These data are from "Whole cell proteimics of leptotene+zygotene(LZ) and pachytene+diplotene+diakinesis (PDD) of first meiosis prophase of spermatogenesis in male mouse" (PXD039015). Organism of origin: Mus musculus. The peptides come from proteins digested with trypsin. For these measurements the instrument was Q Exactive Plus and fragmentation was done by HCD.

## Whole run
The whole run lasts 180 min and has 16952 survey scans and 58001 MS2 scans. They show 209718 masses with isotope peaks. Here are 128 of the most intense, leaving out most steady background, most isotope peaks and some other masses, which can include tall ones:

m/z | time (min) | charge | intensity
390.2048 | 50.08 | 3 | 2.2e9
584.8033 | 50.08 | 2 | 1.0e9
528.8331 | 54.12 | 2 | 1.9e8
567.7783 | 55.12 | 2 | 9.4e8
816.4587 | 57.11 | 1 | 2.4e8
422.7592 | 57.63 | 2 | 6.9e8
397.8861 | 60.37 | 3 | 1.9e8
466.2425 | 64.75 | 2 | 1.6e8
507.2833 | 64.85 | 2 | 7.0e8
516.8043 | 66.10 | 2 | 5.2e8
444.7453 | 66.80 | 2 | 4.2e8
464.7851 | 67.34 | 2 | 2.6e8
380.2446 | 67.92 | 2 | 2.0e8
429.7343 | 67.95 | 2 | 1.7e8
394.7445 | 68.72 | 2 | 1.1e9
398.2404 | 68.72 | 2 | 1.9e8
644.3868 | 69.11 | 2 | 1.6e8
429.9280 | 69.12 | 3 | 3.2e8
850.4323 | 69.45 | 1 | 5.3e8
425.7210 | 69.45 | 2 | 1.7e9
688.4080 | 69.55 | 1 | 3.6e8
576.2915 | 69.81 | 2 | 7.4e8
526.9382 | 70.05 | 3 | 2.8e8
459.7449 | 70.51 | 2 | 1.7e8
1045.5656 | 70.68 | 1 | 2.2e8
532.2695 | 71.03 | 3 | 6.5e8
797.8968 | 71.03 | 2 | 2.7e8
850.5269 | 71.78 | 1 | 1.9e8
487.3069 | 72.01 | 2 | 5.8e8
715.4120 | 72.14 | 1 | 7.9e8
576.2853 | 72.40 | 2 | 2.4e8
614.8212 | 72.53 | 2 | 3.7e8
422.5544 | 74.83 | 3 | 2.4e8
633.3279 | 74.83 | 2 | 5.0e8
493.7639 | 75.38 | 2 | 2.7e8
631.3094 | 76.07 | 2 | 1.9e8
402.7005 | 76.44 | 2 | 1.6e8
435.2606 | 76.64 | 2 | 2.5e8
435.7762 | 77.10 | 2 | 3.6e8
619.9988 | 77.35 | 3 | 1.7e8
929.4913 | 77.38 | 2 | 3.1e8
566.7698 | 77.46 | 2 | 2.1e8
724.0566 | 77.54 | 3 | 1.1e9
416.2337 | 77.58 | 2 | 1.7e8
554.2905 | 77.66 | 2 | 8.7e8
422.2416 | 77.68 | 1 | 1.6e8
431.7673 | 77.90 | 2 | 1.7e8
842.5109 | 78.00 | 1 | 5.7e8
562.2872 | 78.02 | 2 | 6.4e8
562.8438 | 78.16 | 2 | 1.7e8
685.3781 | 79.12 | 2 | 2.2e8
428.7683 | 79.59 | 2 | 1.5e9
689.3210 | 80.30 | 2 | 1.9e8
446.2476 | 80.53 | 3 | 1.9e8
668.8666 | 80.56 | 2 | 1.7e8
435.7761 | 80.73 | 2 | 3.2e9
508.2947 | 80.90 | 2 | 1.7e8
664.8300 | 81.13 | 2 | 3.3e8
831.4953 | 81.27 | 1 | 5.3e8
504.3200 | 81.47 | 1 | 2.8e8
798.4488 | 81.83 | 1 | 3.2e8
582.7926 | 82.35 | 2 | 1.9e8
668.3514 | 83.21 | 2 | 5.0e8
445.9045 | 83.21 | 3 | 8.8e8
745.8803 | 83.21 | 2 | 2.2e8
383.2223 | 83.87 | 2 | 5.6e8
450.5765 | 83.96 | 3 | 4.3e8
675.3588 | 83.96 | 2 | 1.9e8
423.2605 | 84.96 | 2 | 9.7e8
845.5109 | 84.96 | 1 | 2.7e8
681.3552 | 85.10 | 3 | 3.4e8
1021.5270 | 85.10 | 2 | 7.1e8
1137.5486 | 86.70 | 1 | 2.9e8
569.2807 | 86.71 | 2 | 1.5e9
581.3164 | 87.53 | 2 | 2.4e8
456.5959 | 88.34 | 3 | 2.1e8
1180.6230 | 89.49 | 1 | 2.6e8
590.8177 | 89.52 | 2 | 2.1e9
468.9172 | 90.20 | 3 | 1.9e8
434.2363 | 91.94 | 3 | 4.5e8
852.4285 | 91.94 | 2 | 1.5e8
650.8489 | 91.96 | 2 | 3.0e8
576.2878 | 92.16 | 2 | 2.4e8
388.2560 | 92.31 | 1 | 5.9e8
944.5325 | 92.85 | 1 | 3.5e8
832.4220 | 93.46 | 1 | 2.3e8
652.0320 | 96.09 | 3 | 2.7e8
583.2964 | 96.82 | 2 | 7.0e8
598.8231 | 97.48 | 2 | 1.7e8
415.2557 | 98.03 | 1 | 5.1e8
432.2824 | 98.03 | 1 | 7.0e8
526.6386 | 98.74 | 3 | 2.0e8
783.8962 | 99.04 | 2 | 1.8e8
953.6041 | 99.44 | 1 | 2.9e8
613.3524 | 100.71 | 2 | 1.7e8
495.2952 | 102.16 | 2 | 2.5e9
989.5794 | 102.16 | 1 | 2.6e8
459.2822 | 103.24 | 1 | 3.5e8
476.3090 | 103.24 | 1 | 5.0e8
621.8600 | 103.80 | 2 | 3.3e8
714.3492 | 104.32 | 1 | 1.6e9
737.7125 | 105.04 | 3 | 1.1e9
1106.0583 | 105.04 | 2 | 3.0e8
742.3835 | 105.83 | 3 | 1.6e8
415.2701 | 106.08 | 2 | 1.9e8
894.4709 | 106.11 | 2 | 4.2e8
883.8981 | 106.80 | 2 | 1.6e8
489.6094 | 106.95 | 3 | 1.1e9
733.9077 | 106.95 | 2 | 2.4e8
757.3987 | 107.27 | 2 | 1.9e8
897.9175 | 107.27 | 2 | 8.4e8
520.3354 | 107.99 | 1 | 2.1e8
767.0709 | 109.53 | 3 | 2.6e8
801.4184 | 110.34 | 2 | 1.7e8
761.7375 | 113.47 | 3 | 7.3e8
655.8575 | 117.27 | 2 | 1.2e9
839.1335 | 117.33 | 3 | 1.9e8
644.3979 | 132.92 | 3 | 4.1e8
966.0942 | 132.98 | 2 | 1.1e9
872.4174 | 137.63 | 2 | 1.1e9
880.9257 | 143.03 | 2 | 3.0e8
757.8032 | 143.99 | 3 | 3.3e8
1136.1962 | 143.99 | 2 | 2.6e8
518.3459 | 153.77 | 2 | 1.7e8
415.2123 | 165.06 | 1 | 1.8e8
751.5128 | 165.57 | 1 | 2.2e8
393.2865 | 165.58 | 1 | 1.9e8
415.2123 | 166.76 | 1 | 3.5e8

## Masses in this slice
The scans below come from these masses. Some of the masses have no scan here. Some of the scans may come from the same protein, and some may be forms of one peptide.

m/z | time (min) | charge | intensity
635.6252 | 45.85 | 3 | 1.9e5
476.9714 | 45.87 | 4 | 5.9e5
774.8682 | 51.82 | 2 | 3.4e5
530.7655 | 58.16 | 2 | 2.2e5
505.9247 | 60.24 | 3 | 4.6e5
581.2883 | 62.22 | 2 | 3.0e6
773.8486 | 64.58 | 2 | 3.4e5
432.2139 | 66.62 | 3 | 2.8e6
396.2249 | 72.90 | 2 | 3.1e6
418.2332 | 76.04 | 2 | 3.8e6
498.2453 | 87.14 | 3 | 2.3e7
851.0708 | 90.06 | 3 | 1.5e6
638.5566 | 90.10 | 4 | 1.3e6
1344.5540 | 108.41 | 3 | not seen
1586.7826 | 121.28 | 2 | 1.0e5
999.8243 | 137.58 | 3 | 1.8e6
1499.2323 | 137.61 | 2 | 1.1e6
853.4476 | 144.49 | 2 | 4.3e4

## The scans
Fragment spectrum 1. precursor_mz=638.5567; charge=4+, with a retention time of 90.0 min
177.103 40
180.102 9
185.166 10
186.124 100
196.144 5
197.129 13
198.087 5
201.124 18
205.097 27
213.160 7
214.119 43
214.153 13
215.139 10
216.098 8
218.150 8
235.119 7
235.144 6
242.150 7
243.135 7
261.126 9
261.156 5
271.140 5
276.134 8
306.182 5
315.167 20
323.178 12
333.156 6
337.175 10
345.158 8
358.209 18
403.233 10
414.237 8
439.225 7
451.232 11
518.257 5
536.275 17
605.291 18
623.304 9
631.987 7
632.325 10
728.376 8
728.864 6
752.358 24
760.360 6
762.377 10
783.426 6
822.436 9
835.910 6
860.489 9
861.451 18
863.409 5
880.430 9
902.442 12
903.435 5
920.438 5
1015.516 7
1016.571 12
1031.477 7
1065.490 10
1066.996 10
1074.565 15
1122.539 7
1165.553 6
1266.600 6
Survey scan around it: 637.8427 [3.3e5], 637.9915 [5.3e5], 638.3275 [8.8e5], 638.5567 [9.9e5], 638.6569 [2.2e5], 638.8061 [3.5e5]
Peaks accounted for: y4+ = 536.275, y5+ +S = 623.304, y6+ +H = 760.360, y9+ +YLE = 1165.553, y10+ +T = 1266.600, y17++ = 1031.477, y18++ +A = 1066.996, b2+ +NV = 214.119, b3+ +G = 271.140, y4-H2O+ = 518.257, y5-H2O+ = 605.291, a2+ = 186.124, internal-GFA = 276.134
Call: NVGFATNNSEHITYLEHSPYEK selected as M+1 (confidence 85%)

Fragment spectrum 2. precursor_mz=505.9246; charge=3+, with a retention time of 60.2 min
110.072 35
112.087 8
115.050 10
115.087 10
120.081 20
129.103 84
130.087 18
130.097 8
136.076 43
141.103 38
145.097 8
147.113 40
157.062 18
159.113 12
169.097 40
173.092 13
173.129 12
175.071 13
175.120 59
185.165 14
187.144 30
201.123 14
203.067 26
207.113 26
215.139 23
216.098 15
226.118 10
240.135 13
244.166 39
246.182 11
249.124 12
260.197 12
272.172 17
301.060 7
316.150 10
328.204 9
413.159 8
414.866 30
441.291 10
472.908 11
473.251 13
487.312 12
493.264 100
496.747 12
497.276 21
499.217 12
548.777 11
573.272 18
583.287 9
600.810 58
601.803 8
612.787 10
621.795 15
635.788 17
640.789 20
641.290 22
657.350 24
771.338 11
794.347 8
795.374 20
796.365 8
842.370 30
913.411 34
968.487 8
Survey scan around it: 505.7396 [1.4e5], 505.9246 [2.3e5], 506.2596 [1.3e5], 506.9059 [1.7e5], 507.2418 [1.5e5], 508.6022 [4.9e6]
Peaks accounted for: y1+ +R = 175.120, y4+ +GVR = 487.312, y9++ = 493.264, y11++ +SQ = 600.810, y12++ +I = 657.350, b2+ +SD = 203.067, b3+ +I = 316.150, y9-NH3+ = 968.487, y10-NH3++ = 548.777, a2+ = 175.071, internal-PASQD = 499.217, immonium R-NH3 = 112.087
Call: SDISQPASQDGVRR (confidence 90%)
Source protein: Formin-binding protein 4 (Fnbp4, Q6ZQ03)

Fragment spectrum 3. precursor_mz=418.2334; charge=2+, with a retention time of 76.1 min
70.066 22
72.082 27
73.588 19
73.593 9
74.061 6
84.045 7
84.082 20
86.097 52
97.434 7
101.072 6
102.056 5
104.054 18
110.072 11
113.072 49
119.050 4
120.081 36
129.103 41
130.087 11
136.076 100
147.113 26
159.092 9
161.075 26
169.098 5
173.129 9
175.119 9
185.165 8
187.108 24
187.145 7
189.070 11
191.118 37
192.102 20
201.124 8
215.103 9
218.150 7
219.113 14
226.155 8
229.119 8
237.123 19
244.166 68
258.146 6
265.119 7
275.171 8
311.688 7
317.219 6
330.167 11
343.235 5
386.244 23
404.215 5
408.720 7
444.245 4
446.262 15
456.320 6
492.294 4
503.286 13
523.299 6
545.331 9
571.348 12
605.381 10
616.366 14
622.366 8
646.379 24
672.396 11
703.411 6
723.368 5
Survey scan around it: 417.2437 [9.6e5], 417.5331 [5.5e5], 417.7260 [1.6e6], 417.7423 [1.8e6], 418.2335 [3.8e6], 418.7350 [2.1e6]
Peaks accounted for: y1+ +K = 147.113, y2+ +P = 244.166, y3+ +V = 343.235, y4+ +L = 456.320, y5+ +D = 571.348, y6+ +T = 672.396, b2+ +YT = 265.119, y1-H2O+ = 129.103, y1-NH3+ = 130.087, y2-H2O+ = 226.155, a2+ = 237.123, internal-TDL = 330.167, immonium P = 70.066, immonium V = 72.082, immonium T = 74.061, immonium K-NH3 = 84.082, immonium L/I = 86.097, immonium Y = 136.076
Call: YTDLVPK (confidence 99%)
Source protein: SNW domain-containing protein 1 (Snw1, Q9CSN1)

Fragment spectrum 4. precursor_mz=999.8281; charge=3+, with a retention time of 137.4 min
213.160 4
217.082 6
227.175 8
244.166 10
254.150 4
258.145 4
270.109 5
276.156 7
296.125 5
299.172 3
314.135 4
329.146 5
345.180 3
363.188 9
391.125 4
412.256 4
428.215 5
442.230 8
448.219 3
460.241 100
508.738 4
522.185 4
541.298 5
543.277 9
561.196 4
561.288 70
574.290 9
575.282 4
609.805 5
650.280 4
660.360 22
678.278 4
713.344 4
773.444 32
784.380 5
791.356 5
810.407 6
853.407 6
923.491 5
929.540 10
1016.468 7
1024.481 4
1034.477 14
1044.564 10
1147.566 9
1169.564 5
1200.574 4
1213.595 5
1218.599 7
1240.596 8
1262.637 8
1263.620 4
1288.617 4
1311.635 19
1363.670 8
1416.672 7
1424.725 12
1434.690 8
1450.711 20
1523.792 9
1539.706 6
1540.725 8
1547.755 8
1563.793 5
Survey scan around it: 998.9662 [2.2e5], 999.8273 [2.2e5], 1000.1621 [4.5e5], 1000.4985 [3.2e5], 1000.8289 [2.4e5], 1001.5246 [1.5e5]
Peaks accounted for: y2+ +EK = 276.156, y3+ +S = 363.188, y4+ +P = 460.241, y5+ +T = 561.288, y6+ +V = 660.360, y7+ +I = 773.444, y9+ +GV = 929.540, y10+ +D = 1044.564, y11+ +W(diox) = 1262.637, y12+ +T = 1363.670, y13+ +S = 1450.711, y14+ +I = 1563.793, y22++ = 1200.574, b2+ +IL = 227.175, b4+ +GQ = 412.256, b5+ +E = 541.298, b7+ +GD = 713.344, b8+ +A = 784.380, b10+ +SY = 1034.477, b11+ +L = 1147.566, b12+ +A = 1218.599, b14+ +SE = 1434.690, b15+ +I = 1547.755, y2-H2O+ = 258.145, y3-H2O+ = 345.180, y4-H2O+ = 442.230, y5-H2O+ = 543.277, b9-H2O+ = 853.407, b10-H2O+ = 1016.468, b13-NH3+ = 1288.617, b14-H2O+ = 1416.672, internal-VI = 213.160, internal-SE = 217.082, internal-PSE-H2O = 296.125, internal-LGQ = 299.172, internal-PSE = 314.135, internal-W(diox)DG = 391.125, internal-LGQE = 428.215, internal-STW(diox)D = 522.185
Call: ILGQEGDASYLASEISTW(diox)DGVIVTPSEK (confidence 90%)
Source protein: Interleukin enhancer-binding factor 2 (Ilf2, Q9CXY6)

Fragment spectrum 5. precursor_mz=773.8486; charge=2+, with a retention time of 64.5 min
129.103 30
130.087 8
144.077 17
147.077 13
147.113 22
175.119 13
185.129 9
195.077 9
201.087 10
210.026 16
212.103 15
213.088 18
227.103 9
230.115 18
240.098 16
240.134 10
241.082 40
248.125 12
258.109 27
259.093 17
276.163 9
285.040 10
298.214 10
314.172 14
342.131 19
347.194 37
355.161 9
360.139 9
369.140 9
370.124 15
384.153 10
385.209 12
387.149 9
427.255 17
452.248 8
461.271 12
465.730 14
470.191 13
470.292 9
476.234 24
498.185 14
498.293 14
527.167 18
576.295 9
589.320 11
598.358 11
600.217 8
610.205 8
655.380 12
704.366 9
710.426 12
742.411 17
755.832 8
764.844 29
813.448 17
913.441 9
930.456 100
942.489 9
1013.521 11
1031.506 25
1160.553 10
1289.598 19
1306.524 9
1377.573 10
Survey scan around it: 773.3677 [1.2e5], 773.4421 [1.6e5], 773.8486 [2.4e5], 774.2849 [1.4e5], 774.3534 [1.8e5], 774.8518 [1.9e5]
Peaks accounted for: y1+ +K = 147.113, y4+ +SNL = 461.271, y5+ +D = 576.295, y6+ +Q = 704.366, y8+ +PE = 930.456, y8++ = 465.730, y9+ +T = 1031.506, y10+ +E = 1160.553, y11+ +E = 1289.598, b2+ +QE = 258.109, b3+ +E = 387.149, y1-H2O+ = 129.103, y1-NH3+ = 130.087, y8-NH3+ = 913.441, b2-H2O+ = 240.098, b2-NH3+ = 241.082, b3-H2O+ = 369.140, b3-NH3+ = 370.124, b4-H2O+ = 498.185, b5-NH3+ = 600.217, a2+ = 230.115, parent-H2O++ = 764.844, internal-PE = 227.103, internal-EE = 259.093, internal-EET-H2O = 342.131, internal-PEQ = 355.161, internal-EET = 360.139, internal-PEQD = 470.191
Call: QEEETPEQDSNLK (confidence 99%)
Source protein: MKIAA3013 protein (Scaf11, Q6ZPE9)

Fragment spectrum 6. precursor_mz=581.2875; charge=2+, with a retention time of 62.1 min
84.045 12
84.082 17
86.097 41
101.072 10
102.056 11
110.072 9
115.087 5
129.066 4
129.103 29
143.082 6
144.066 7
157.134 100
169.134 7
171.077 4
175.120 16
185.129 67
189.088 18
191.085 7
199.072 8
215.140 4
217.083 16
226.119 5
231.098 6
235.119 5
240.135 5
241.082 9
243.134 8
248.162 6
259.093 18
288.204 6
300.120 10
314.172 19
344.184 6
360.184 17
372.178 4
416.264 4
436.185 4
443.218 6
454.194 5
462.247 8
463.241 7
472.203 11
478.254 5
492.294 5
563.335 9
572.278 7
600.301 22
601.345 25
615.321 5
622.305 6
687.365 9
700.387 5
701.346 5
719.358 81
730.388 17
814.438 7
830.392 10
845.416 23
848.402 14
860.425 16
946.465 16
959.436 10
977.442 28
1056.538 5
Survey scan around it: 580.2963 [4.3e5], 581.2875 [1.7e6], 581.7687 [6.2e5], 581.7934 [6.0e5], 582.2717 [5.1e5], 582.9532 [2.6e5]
Peaks accounted for: y2+ +KT = 248.162, y4+ +TE = 478.254, y6+ +GS = 622.305, y7+ +P = 719.358, y7++ = 360.184, y8+ +E = 848.402, y9+ +E = 977.442, b2+ +AL = 185.129, b3+ +E = 314.172, b4+ +E = 443.218, y1-H2O+ = 102.056, y7-H2O+ = 701.346, y8-H2O+ = 830.392, y9-H2O+ = 959.436, a2+ = 157.134, parent-H2O++ = 572.278, internal-ST-H2O = 171.077, internal-ST = 189.088, internal-LE-CO = 215.140, internal-TE = 231.098, internal-EE-H2O = 241.082, internal-LE = 243.134, internal-EE = 259.093, internal-LEE = 372.178, internal-PGSTE = 472.203, internal-PGSTEK = 600.301, immonium E-H2O = 84.045, immonium K-NH3 = 84.082, immonium L/I = 86.097
Call: ALEEPGSTEKT (confidence 99%)
Source protein: MKIAA3013 protein (Scaf11, Q6ZPE9)
Probably mixed in: SMQNHAAVFR, charge 2, m/z 580.79; its peaks: y1+ = 175.120, y4+ = 492.294, y5+ = 563.335, y6+ = 700.387, y7+ = 814.438

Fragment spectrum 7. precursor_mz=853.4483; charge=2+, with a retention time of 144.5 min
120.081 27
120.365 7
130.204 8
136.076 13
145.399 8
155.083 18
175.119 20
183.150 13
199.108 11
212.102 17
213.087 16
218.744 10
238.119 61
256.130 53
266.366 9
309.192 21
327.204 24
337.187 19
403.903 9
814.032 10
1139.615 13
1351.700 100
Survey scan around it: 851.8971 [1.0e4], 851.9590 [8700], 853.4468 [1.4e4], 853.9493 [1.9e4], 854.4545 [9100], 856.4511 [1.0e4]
Peaks accounted for: y1+ +R = 175.119, y9+ = 1139.615, y11+ +PD = 1351.700, b2+ +GP = 155.083, b3+ +T = 256.130, b3-H2O+ = 238.119, b4-H2O+ = 337.187, internal-PT = 199.108, internal-PD = 213.087, immonium F = 120.081
Call: GPTVPDEDFFSLILR (confidence 90%)
Source protein: G-protein-signaling modulator 2 (Gpsm2, Q8VDU0)

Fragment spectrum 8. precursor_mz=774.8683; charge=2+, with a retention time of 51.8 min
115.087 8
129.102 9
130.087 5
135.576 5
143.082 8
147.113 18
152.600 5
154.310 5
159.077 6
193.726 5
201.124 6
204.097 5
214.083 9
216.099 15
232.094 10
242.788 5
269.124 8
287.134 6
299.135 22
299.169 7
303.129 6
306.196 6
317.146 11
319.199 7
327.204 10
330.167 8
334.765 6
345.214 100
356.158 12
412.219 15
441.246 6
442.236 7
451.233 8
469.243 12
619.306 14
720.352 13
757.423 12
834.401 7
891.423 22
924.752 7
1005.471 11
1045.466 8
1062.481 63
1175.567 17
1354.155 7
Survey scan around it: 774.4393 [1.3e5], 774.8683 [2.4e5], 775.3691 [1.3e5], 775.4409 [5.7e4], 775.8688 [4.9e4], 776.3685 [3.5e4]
Peaks accounted for: y1+ +K = 147.113, y3+ +TA = 319.199, y6+ +GQD = 619.306, y7+ +T = 720.352, y8+ +N = 834.401, y9+ +G = 891.423, y10+ +N = 1005.471, y11+ +G = 1062.481, y12+ +L = 1175.567, b2+ +AA = 143.082, b4+ +SG = 287.134, y1-H2O+ = 129.102, y1-NH3+ = 130.087, y2-NH3+ = 201.124, y11-NH3+ = 1045.466, b4-H2O+ = 269.124, b5-H2O+ = 356.158, b6-H2O+ = 469.243, a2+ = 115.087, internal-AS = 159.077, internal-SGS-H2O = 214.083, internal-NT = 216.099, internal-SGS = 232.094, internal-ASGS = 303.129
Call: AASGSLGNGNTGQDTAK (confidence 99%)
Source protein: SPT3, SAGA and STAGA complex component (Supt3, B0QZW4)

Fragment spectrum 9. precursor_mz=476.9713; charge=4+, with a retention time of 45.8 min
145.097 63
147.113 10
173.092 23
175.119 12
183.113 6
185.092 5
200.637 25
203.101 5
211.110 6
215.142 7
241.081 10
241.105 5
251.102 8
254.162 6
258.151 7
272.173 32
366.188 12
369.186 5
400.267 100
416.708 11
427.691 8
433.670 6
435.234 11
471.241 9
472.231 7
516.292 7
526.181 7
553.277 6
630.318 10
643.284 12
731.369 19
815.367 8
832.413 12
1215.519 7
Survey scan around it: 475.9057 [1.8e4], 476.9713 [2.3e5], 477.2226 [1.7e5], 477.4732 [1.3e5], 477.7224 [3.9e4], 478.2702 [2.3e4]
Peaks accounted for: y1+ +K = 147.113, y3+ +PR = 400.267, y3++ = 200.637, y4++ +D = 258.151, y5+ +D = 630.318, y6+ +T = 731.369, y6++ = 366.188, y7+ +T = 832.413, y7++ = 416.708, b2+ +TA = 173.092, b7+ = 815.367, y8-H2O++ = 472.231, a2+ = 145.097, internal-TT-H2O = 185.092, internal-TT = 203.101, internal-PR = 254.162, internal-DPR = 369.186
Call: TAQRDNEEETTDDPRK (confidence 99%)
Source protein: Cell division cycle 5-like protein (Cdc5l, Q6A068)

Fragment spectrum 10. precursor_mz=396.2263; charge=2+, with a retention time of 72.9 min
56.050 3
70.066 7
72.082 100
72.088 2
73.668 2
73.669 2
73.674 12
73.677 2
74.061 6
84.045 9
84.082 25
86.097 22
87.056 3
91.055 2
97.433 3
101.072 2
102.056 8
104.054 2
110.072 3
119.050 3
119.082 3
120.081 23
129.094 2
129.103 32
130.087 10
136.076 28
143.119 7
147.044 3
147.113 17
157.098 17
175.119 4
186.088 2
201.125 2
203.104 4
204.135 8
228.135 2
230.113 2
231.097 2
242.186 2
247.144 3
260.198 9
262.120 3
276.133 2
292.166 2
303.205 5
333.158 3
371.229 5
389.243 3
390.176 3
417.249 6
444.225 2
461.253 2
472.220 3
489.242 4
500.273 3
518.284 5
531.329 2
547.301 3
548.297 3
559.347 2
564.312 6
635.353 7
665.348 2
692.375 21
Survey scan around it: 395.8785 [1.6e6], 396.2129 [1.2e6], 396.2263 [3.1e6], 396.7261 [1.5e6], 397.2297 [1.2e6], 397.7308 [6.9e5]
Peaks accounted for: y1+ +K = 147.113, y2+ +G = 204.135, y3+ +V = 303.205, y4+ +N = 417.249, y5+ +F = 564.312, y6+ +A = 635.353, y7+ +G = 692.375, b2+ +VG = 157.098, b3+ +A = 228.135, b5+ +FN = 489.242, y1-NH3+ = 130.087, b5-NH3+ = 472.220, a2+ = 129.103, a5+ = 461.253, internal-FN = 262.120, internal-GAF = 276.133, internal-AFN = 333.158, internal-GAFN = 390.176, immonium V = 72.082, immonium K-NH3 = 84.082, immonium N = 87.056, immonium F = 120.081
Call: VGAFNVGK (confidence 99%)
Source protein: Rab3 GTPase-activating protein non-catalytic subunit (Rab3gap2, Q8BMG7)

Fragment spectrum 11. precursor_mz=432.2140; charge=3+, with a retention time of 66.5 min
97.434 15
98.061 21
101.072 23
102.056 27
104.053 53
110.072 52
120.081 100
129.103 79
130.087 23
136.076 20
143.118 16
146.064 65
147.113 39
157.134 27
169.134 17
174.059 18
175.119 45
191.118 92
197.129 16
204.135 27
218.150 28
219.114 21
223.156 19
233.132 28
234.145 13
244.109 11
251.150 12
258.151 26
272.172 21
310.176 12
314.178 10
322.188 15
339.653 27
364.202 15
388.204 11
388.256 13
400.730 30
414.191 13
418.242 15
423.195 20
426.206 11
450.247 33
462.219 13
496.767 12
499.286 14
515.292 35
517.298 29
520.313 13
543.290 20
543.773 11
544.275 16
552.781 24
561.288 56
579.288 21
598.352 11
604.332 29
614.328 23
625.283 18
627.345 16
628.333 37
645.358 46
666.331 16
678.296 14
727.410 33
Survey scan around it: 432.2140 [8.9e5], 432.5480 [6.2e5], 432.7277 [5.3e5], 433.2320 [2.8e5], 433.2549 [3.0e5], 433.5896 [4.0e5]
Peaks accounted for: y1+ +R = 175.119, y2+ +F = 322.188, y3+ +Q = 450.247, y4+ +E = 579.288, y7++ +REK = 496.767, y8++ +E = 561.288, b1+ +(ac)-M = 174.059, b6++ = 423.195, y8-NH3++ = 552.781, b6-H2O++ = 414.191, a1+ = 146.064, parent-H2O+++ = 426.206, internal-EREK = 543.290, immonium Q = 101.072, immonium E = 102.056, immonium M = 104.053, immonium F = 120.081
Call: (ac)-MEREKEQFR (confidence 99%)
Source protein: a variant or close relative of Heterogeneous nuclear ribonucleoproteins A2/B1 (Hnrnpa2b1, O88569)

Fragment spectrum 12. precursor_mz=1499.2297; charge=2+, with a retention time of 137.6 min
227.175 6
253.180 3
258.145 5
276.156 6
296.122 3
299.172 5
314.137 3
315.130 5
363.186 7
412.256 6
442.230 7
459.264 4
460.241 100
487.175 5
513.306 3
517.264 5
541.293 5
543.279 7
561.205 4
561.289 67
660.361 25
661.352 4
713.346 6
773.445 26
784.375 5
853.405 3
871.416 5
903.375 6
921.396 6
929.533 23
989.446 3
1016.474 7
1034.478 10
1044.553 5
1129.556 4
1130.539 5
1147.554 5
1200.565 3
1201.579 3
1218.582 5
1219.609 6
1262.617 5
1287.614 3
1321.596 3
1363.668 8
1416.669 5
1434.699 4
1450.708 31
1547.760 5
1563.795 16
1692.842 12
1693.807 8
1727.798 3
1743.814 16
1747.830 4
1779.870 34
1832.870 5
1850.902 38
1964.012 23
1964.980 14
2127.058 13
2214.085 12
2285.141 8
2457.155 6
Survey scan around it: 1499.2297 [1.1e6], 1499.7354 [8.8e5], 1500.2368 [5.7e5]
The same neutral mass as scan 4, at another charge and at about the same time. The peaks in common include scan 4's y7+, y9+, y10+, y11+, y12+, y13+, y14+ and y22++.
Peaks accounted for: y2+ +EK = 276.156, y3+ +S = 363.186, y4+ +P = 460.241, y5+ +T = 561.289, y6+ +V = 660.361, y7+ +I = 773.445, y9+ +GV = 929.533, y10+ +D = 1044.553, y11+ +W(diox) = 1262.617, y12+ +T = 1363.668, y13+ +S = 1450.708, y14+ +I = 1563.795, y15+ +E = 1692.842, y16+ +S = 1779.870, y17+ +A = 1850.902, y18+ +L = 1964.012, y19+ +Y = 2127.058, y20+ +S = 2214.085, y21+ +A = 2285.141, y22++ +D = 1200.565, y23+ +G = 2457.155, b2+ +IL = 227.175, b4+ +GQ = 412.256, b5+ +E = 541.293, b7+ +GD = 713.346, b8+ +A = 784.375, b9+ +S = 871.416, b10+ +Y = 1034.478, b11+ +L = 1147.554, b12+ +A = 1218.582, b14+ +SE = 1434.699, b15+ +I = 1547.760, y2-H2O+ = 258.145, y4-H2O+ = 442.230, y5-H2O+ = 543.279, y17-H2O+ = 1832.870, b9-H2O+ = 853.405, b10-H2O+ = 1016.474, b11-H2O+ = 1129.556, b11-NH3+ = 1130.539, b12-NH3+ = 1201.579, b13-H2O+ = 1287.614, b14-H2O+ = 1416.669, a5+ = 513.306, internal-PSE-H2O = 296.122, internal-LGQ = 299.172, internal-PSE = 314.137, internal-GQE = 315.130
Call: ILGQEGDASYLASEISTW(diox)DGVIVTPSEK (confidence 90%)
Source protein: Interleukin enhancer-binding factor 2 (Ilf2, Q9CXY6)

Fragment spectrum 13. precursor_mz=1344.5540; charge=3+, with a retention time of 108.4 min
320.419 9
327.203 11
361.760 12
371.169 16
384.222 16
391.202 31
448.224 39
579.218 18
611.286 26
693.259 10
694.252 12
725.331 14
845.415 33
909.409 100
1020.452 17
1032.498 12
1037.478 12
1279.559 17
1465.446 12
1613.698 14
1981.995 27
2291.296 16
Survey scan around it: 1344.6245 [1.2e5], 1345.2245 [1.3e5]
Peaks accounted for: y3+ +PM(ox)K = 391.202, y4+ +G = 448.224, y5+ +Y = 611.286, y6+ +N = 725.331, y8+ +PS = 909.409, y9+ +Q = 1037.478, y11+ +NQ = 1279.559, y14+ +GNY = 1613.698, y3-CH4SO+ = 327.203, y4-CH4SO+ = 384.222, y8-CH4SO+ = 845.415, y9-NH3+ = 1020.452, b6-H2O+ = 579.218, b7-H2O+ = 693.259, b7-NH3+ = 694.252, internal-NQQ = 371.169
Call: GFGDGYNGYGGGPGGNYGSGSYNDFGNYNQQPSNYGPM(ox)K selected as M+1 (confidence 50%)
Source protein: a variant or close relative of Heterogeneous nuclear ribonucleoproteins A2/B1 (Hnrnpa2b1, O88569), if the peptide is right

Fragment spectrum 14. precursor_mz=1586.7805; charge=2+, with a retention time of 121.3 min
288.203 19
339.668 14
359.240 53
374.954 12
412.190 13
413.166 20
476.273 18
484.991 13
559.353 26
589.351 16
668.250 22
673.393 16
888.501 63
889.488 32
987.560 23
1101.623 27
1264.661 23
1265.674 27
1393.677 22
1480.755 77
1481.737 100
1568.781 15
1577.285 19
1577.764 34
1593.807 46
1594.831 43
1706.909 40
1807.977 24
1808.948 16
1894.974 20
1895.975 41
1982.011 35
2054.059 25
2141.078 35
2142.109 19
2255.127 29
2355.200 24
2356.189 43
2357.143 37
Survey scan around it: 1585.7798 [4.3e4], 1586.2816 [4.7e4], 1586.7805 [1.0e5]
Peaks accounted for: y2+ +LR = 288.203, y3+ +A = 359.240, y5+ +SI = 559.353, y6+ +N = 673.393, y8+ +TN = 888.501, y9+ +V = 987.560, y10+ +N = 1101.623, y11+ +Y = 1264.661, y13+ +SE = 1480.755, y14+ +L = 1593.807, y15+ +L = 1706.909, y16+ +T = 1807.977, y17+ +S = 1894.974, y18+ +S = 1982.011, y21+ +N(deam)SA = 2255.127, y22+ +T = 2356.189, b4-H2O+ = 412.190, b4-NH3+ = 413.166, parent-H2O++ = 1577.285, parent-NH3++ = 1577.764, y11+ iso1 = 1265.674, y17+ iso1 = 1895.975
Call: QTAEESGITN(deam)SASSTLLSEYNVTNNSIALR selected as M+1 (confidence 65%) / QTAEESGITNSASSTLLSEYNVTNNSIALR selected as M+2 (confidence 25%)
Either deamidation, or the instrument picked a heavier isotope.
Source protein: Cell division cycle 5-like protein (Cdc5l, Q6A068)

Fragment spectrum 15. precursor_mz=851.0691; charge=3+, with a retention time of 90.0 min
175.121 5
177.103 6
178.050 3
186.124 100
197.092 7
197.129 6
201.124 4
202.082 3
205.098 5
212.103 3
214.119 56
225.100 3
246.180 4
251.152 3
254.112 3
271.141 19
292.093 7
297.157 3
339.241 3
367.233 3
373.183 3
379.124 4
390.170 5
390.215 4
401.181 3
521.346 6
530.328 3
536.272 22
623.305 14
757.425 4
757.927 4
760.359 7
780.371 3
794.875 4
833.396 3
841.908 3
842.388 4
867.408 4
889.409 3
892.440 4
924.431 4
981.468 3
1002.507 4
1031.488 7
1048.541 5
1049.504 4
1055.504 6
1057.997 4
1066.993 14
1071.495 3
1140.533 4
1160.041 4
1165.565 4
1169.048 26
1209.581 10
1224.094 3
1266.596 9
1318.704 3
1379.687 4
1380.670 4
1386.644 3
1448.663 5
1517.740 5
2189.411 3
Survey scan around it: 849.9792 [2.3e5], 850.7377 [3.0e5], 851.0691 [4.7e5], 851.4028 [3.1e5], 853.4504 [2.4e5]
Peaks accounted for: y4+ = 536.272, y5+ +S = 623.305, y6+ +H = 760.359, y7+ +E = 889.409, y9+ +YL = 1165.565, y10+ +T = 1266.596, y11+ +I = 1379.687, y17++ = 1031.488, y18++ +A = 1066.993, y19++ +F = 1140.533, y20++ +G = 1169.048, b2+ +NV = 214.119, b3+ +G = 271.141, y18-H2O++ = 1057.997, y20-H2O++ = 1160.041, y21-H2O++ = 1209.581, b2-NH3+ = 197.092, b3-NH3+ = 254.112, b4-NH3+ = 401.181, a2+ = 186.124, internal-GF-CO = 177.103, internal-NS = 202.082, internal-GF = 205.098, internal-HS = 225.100, internal-HI = 251.152, internal-PYE = 390.170
Call: NVGFATNNSEHITYLEHSPYEK selected as M+1 (confidence 90%)

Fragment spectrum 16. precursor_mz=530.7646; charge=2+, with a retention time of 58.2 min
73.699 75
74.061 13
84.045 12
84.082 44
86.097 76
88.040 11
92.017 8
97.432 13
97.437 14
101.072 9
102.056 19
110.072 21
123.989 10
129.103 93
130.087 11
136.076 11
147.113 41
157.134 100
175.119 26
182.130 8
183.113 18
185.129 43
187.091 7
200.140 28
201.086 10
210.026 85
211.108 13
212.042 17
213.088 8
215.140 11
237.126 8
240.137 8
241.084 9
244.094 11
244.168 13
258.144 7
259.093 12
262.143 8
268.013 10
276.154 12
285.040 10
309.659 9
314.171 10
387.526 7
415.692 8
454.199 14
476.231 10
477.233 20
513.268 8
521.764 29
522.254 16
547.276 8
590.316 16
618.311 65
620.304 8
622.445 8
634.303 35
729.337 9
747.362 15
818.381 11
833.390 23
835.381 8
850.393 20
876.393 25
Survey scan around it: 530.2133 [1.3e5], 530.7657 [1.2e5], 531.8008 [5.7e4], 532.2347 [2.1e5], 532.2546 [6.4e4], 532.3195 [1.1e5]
Against scan 6, the neutral mass is about 101.05 Da lighter. The peaks in common include scan 6's b2+ and b3+. Moved by the same mass, divided by the ion's charge: that scan's y2+ to 147.113 (y1+ here), y7+ to 618.311 (y6+ here), y7++ to 309.659 (y6++ here), y9+ to 876.393 (y8+ here).
Peaks accounted for: y1+ +K = 147.113, y2+ +E = 276.154, y6+ = 618.311, y6++ = 309.659, y8+ +EE = 876.393, b2+ +AL = 185.129, b3+ +E = 314.171, y1-H2O+ = 129.103, y1-NH3+ = 130.087, y2-H2O+ = 258.144, y7-H2O+ = 729.337, a2+ = 157.134, parent-NH3++ = 522.254, immonium T = 74.061, immonium E-H2O = 84.045, immonium K-NH3 = 84.082, immonium L/I = 86.097, immonium E = 102.056
Call: ALEEPGSTEK (confidence 98%)
Source protein: MKIAA3013 protein (Scaf11, Q6ZPE9)

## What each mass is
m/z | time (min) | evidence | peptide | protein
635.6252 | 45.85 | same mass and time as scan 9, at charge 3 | TAQRDNEEETTDDPRK | Cdc5l
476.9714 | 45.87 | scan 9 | TAQRDNEEETTDDPRK | Cdc5l
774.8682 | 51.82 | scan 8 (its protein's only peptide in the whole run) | AASGSLGNGNTGQDTAK | Supt3 (rests on one peptide)
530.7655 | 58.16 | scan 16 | ALEEPGSTEK | Scaf11
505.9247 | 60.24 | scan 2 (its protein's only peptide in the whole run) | SDISQPASQDGVRR | Fnbp4 (rests on one peptide)
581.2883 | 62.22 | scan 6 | ALEEPGSTEKT | Scaf11
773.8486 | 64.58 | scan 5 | QEEETPEQDSNLK | Scaf11
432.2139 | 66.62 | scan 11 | (ac)-MEREKEQFR | a variant or close relative of Hnrnpa2b1
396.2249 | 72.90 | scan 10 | VGAFNVGK | Rab3gap2
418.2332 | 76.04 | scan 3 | YTDLVPK | Snw1
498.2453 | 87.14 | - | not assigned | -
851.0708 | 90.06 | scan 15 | NVGFATNNSEHITYLEHSPYEK selected as M+1 | -
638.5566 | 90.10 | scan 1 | NVGFATNNSEHITYLEHSPYEK selected as M+1 | -
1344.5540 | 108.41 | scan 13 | GFGDGYNGYGGGPGGNYGSGSYNDFGNYNQQPSNYGPM(ox)K selected as M+1 (only a guess) | a variant or close relative of Hnrnpa2b1, if the peptide is right
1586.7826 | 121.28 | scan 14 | QTAEESGITN(deam)SASSTLLSEYNVTNNSIALR selected as M+1 (uncertain) | Cdc5l
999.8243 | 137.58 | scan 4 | ILGQEGDASYLASEISTW(diox)DGVIVTPSEK | Ilf2
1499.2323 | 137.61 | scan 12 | ILGQEGDASYLASEISTW(diox)DGVIVTPSEK | Ilf2
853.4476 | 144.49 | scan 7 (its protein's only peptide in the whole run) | GPTVPDEDFFSLILR | Gpsm2 (rests on one peptide)

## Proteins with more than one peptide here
- Scans 5, 6 and 16: 3 peptides of MKIAA3013 protein (Scaf11, Q6ZPE9). These scans cover residues 1217-1229 and 1451-1461 of its 1461 residues.
- Scans 9 and 14: 2 peptides of Cell division cycle 5-like protein (Cdc5l, Q6A068). These scans cover residues 107-122 and 322-351 of its 802 residues.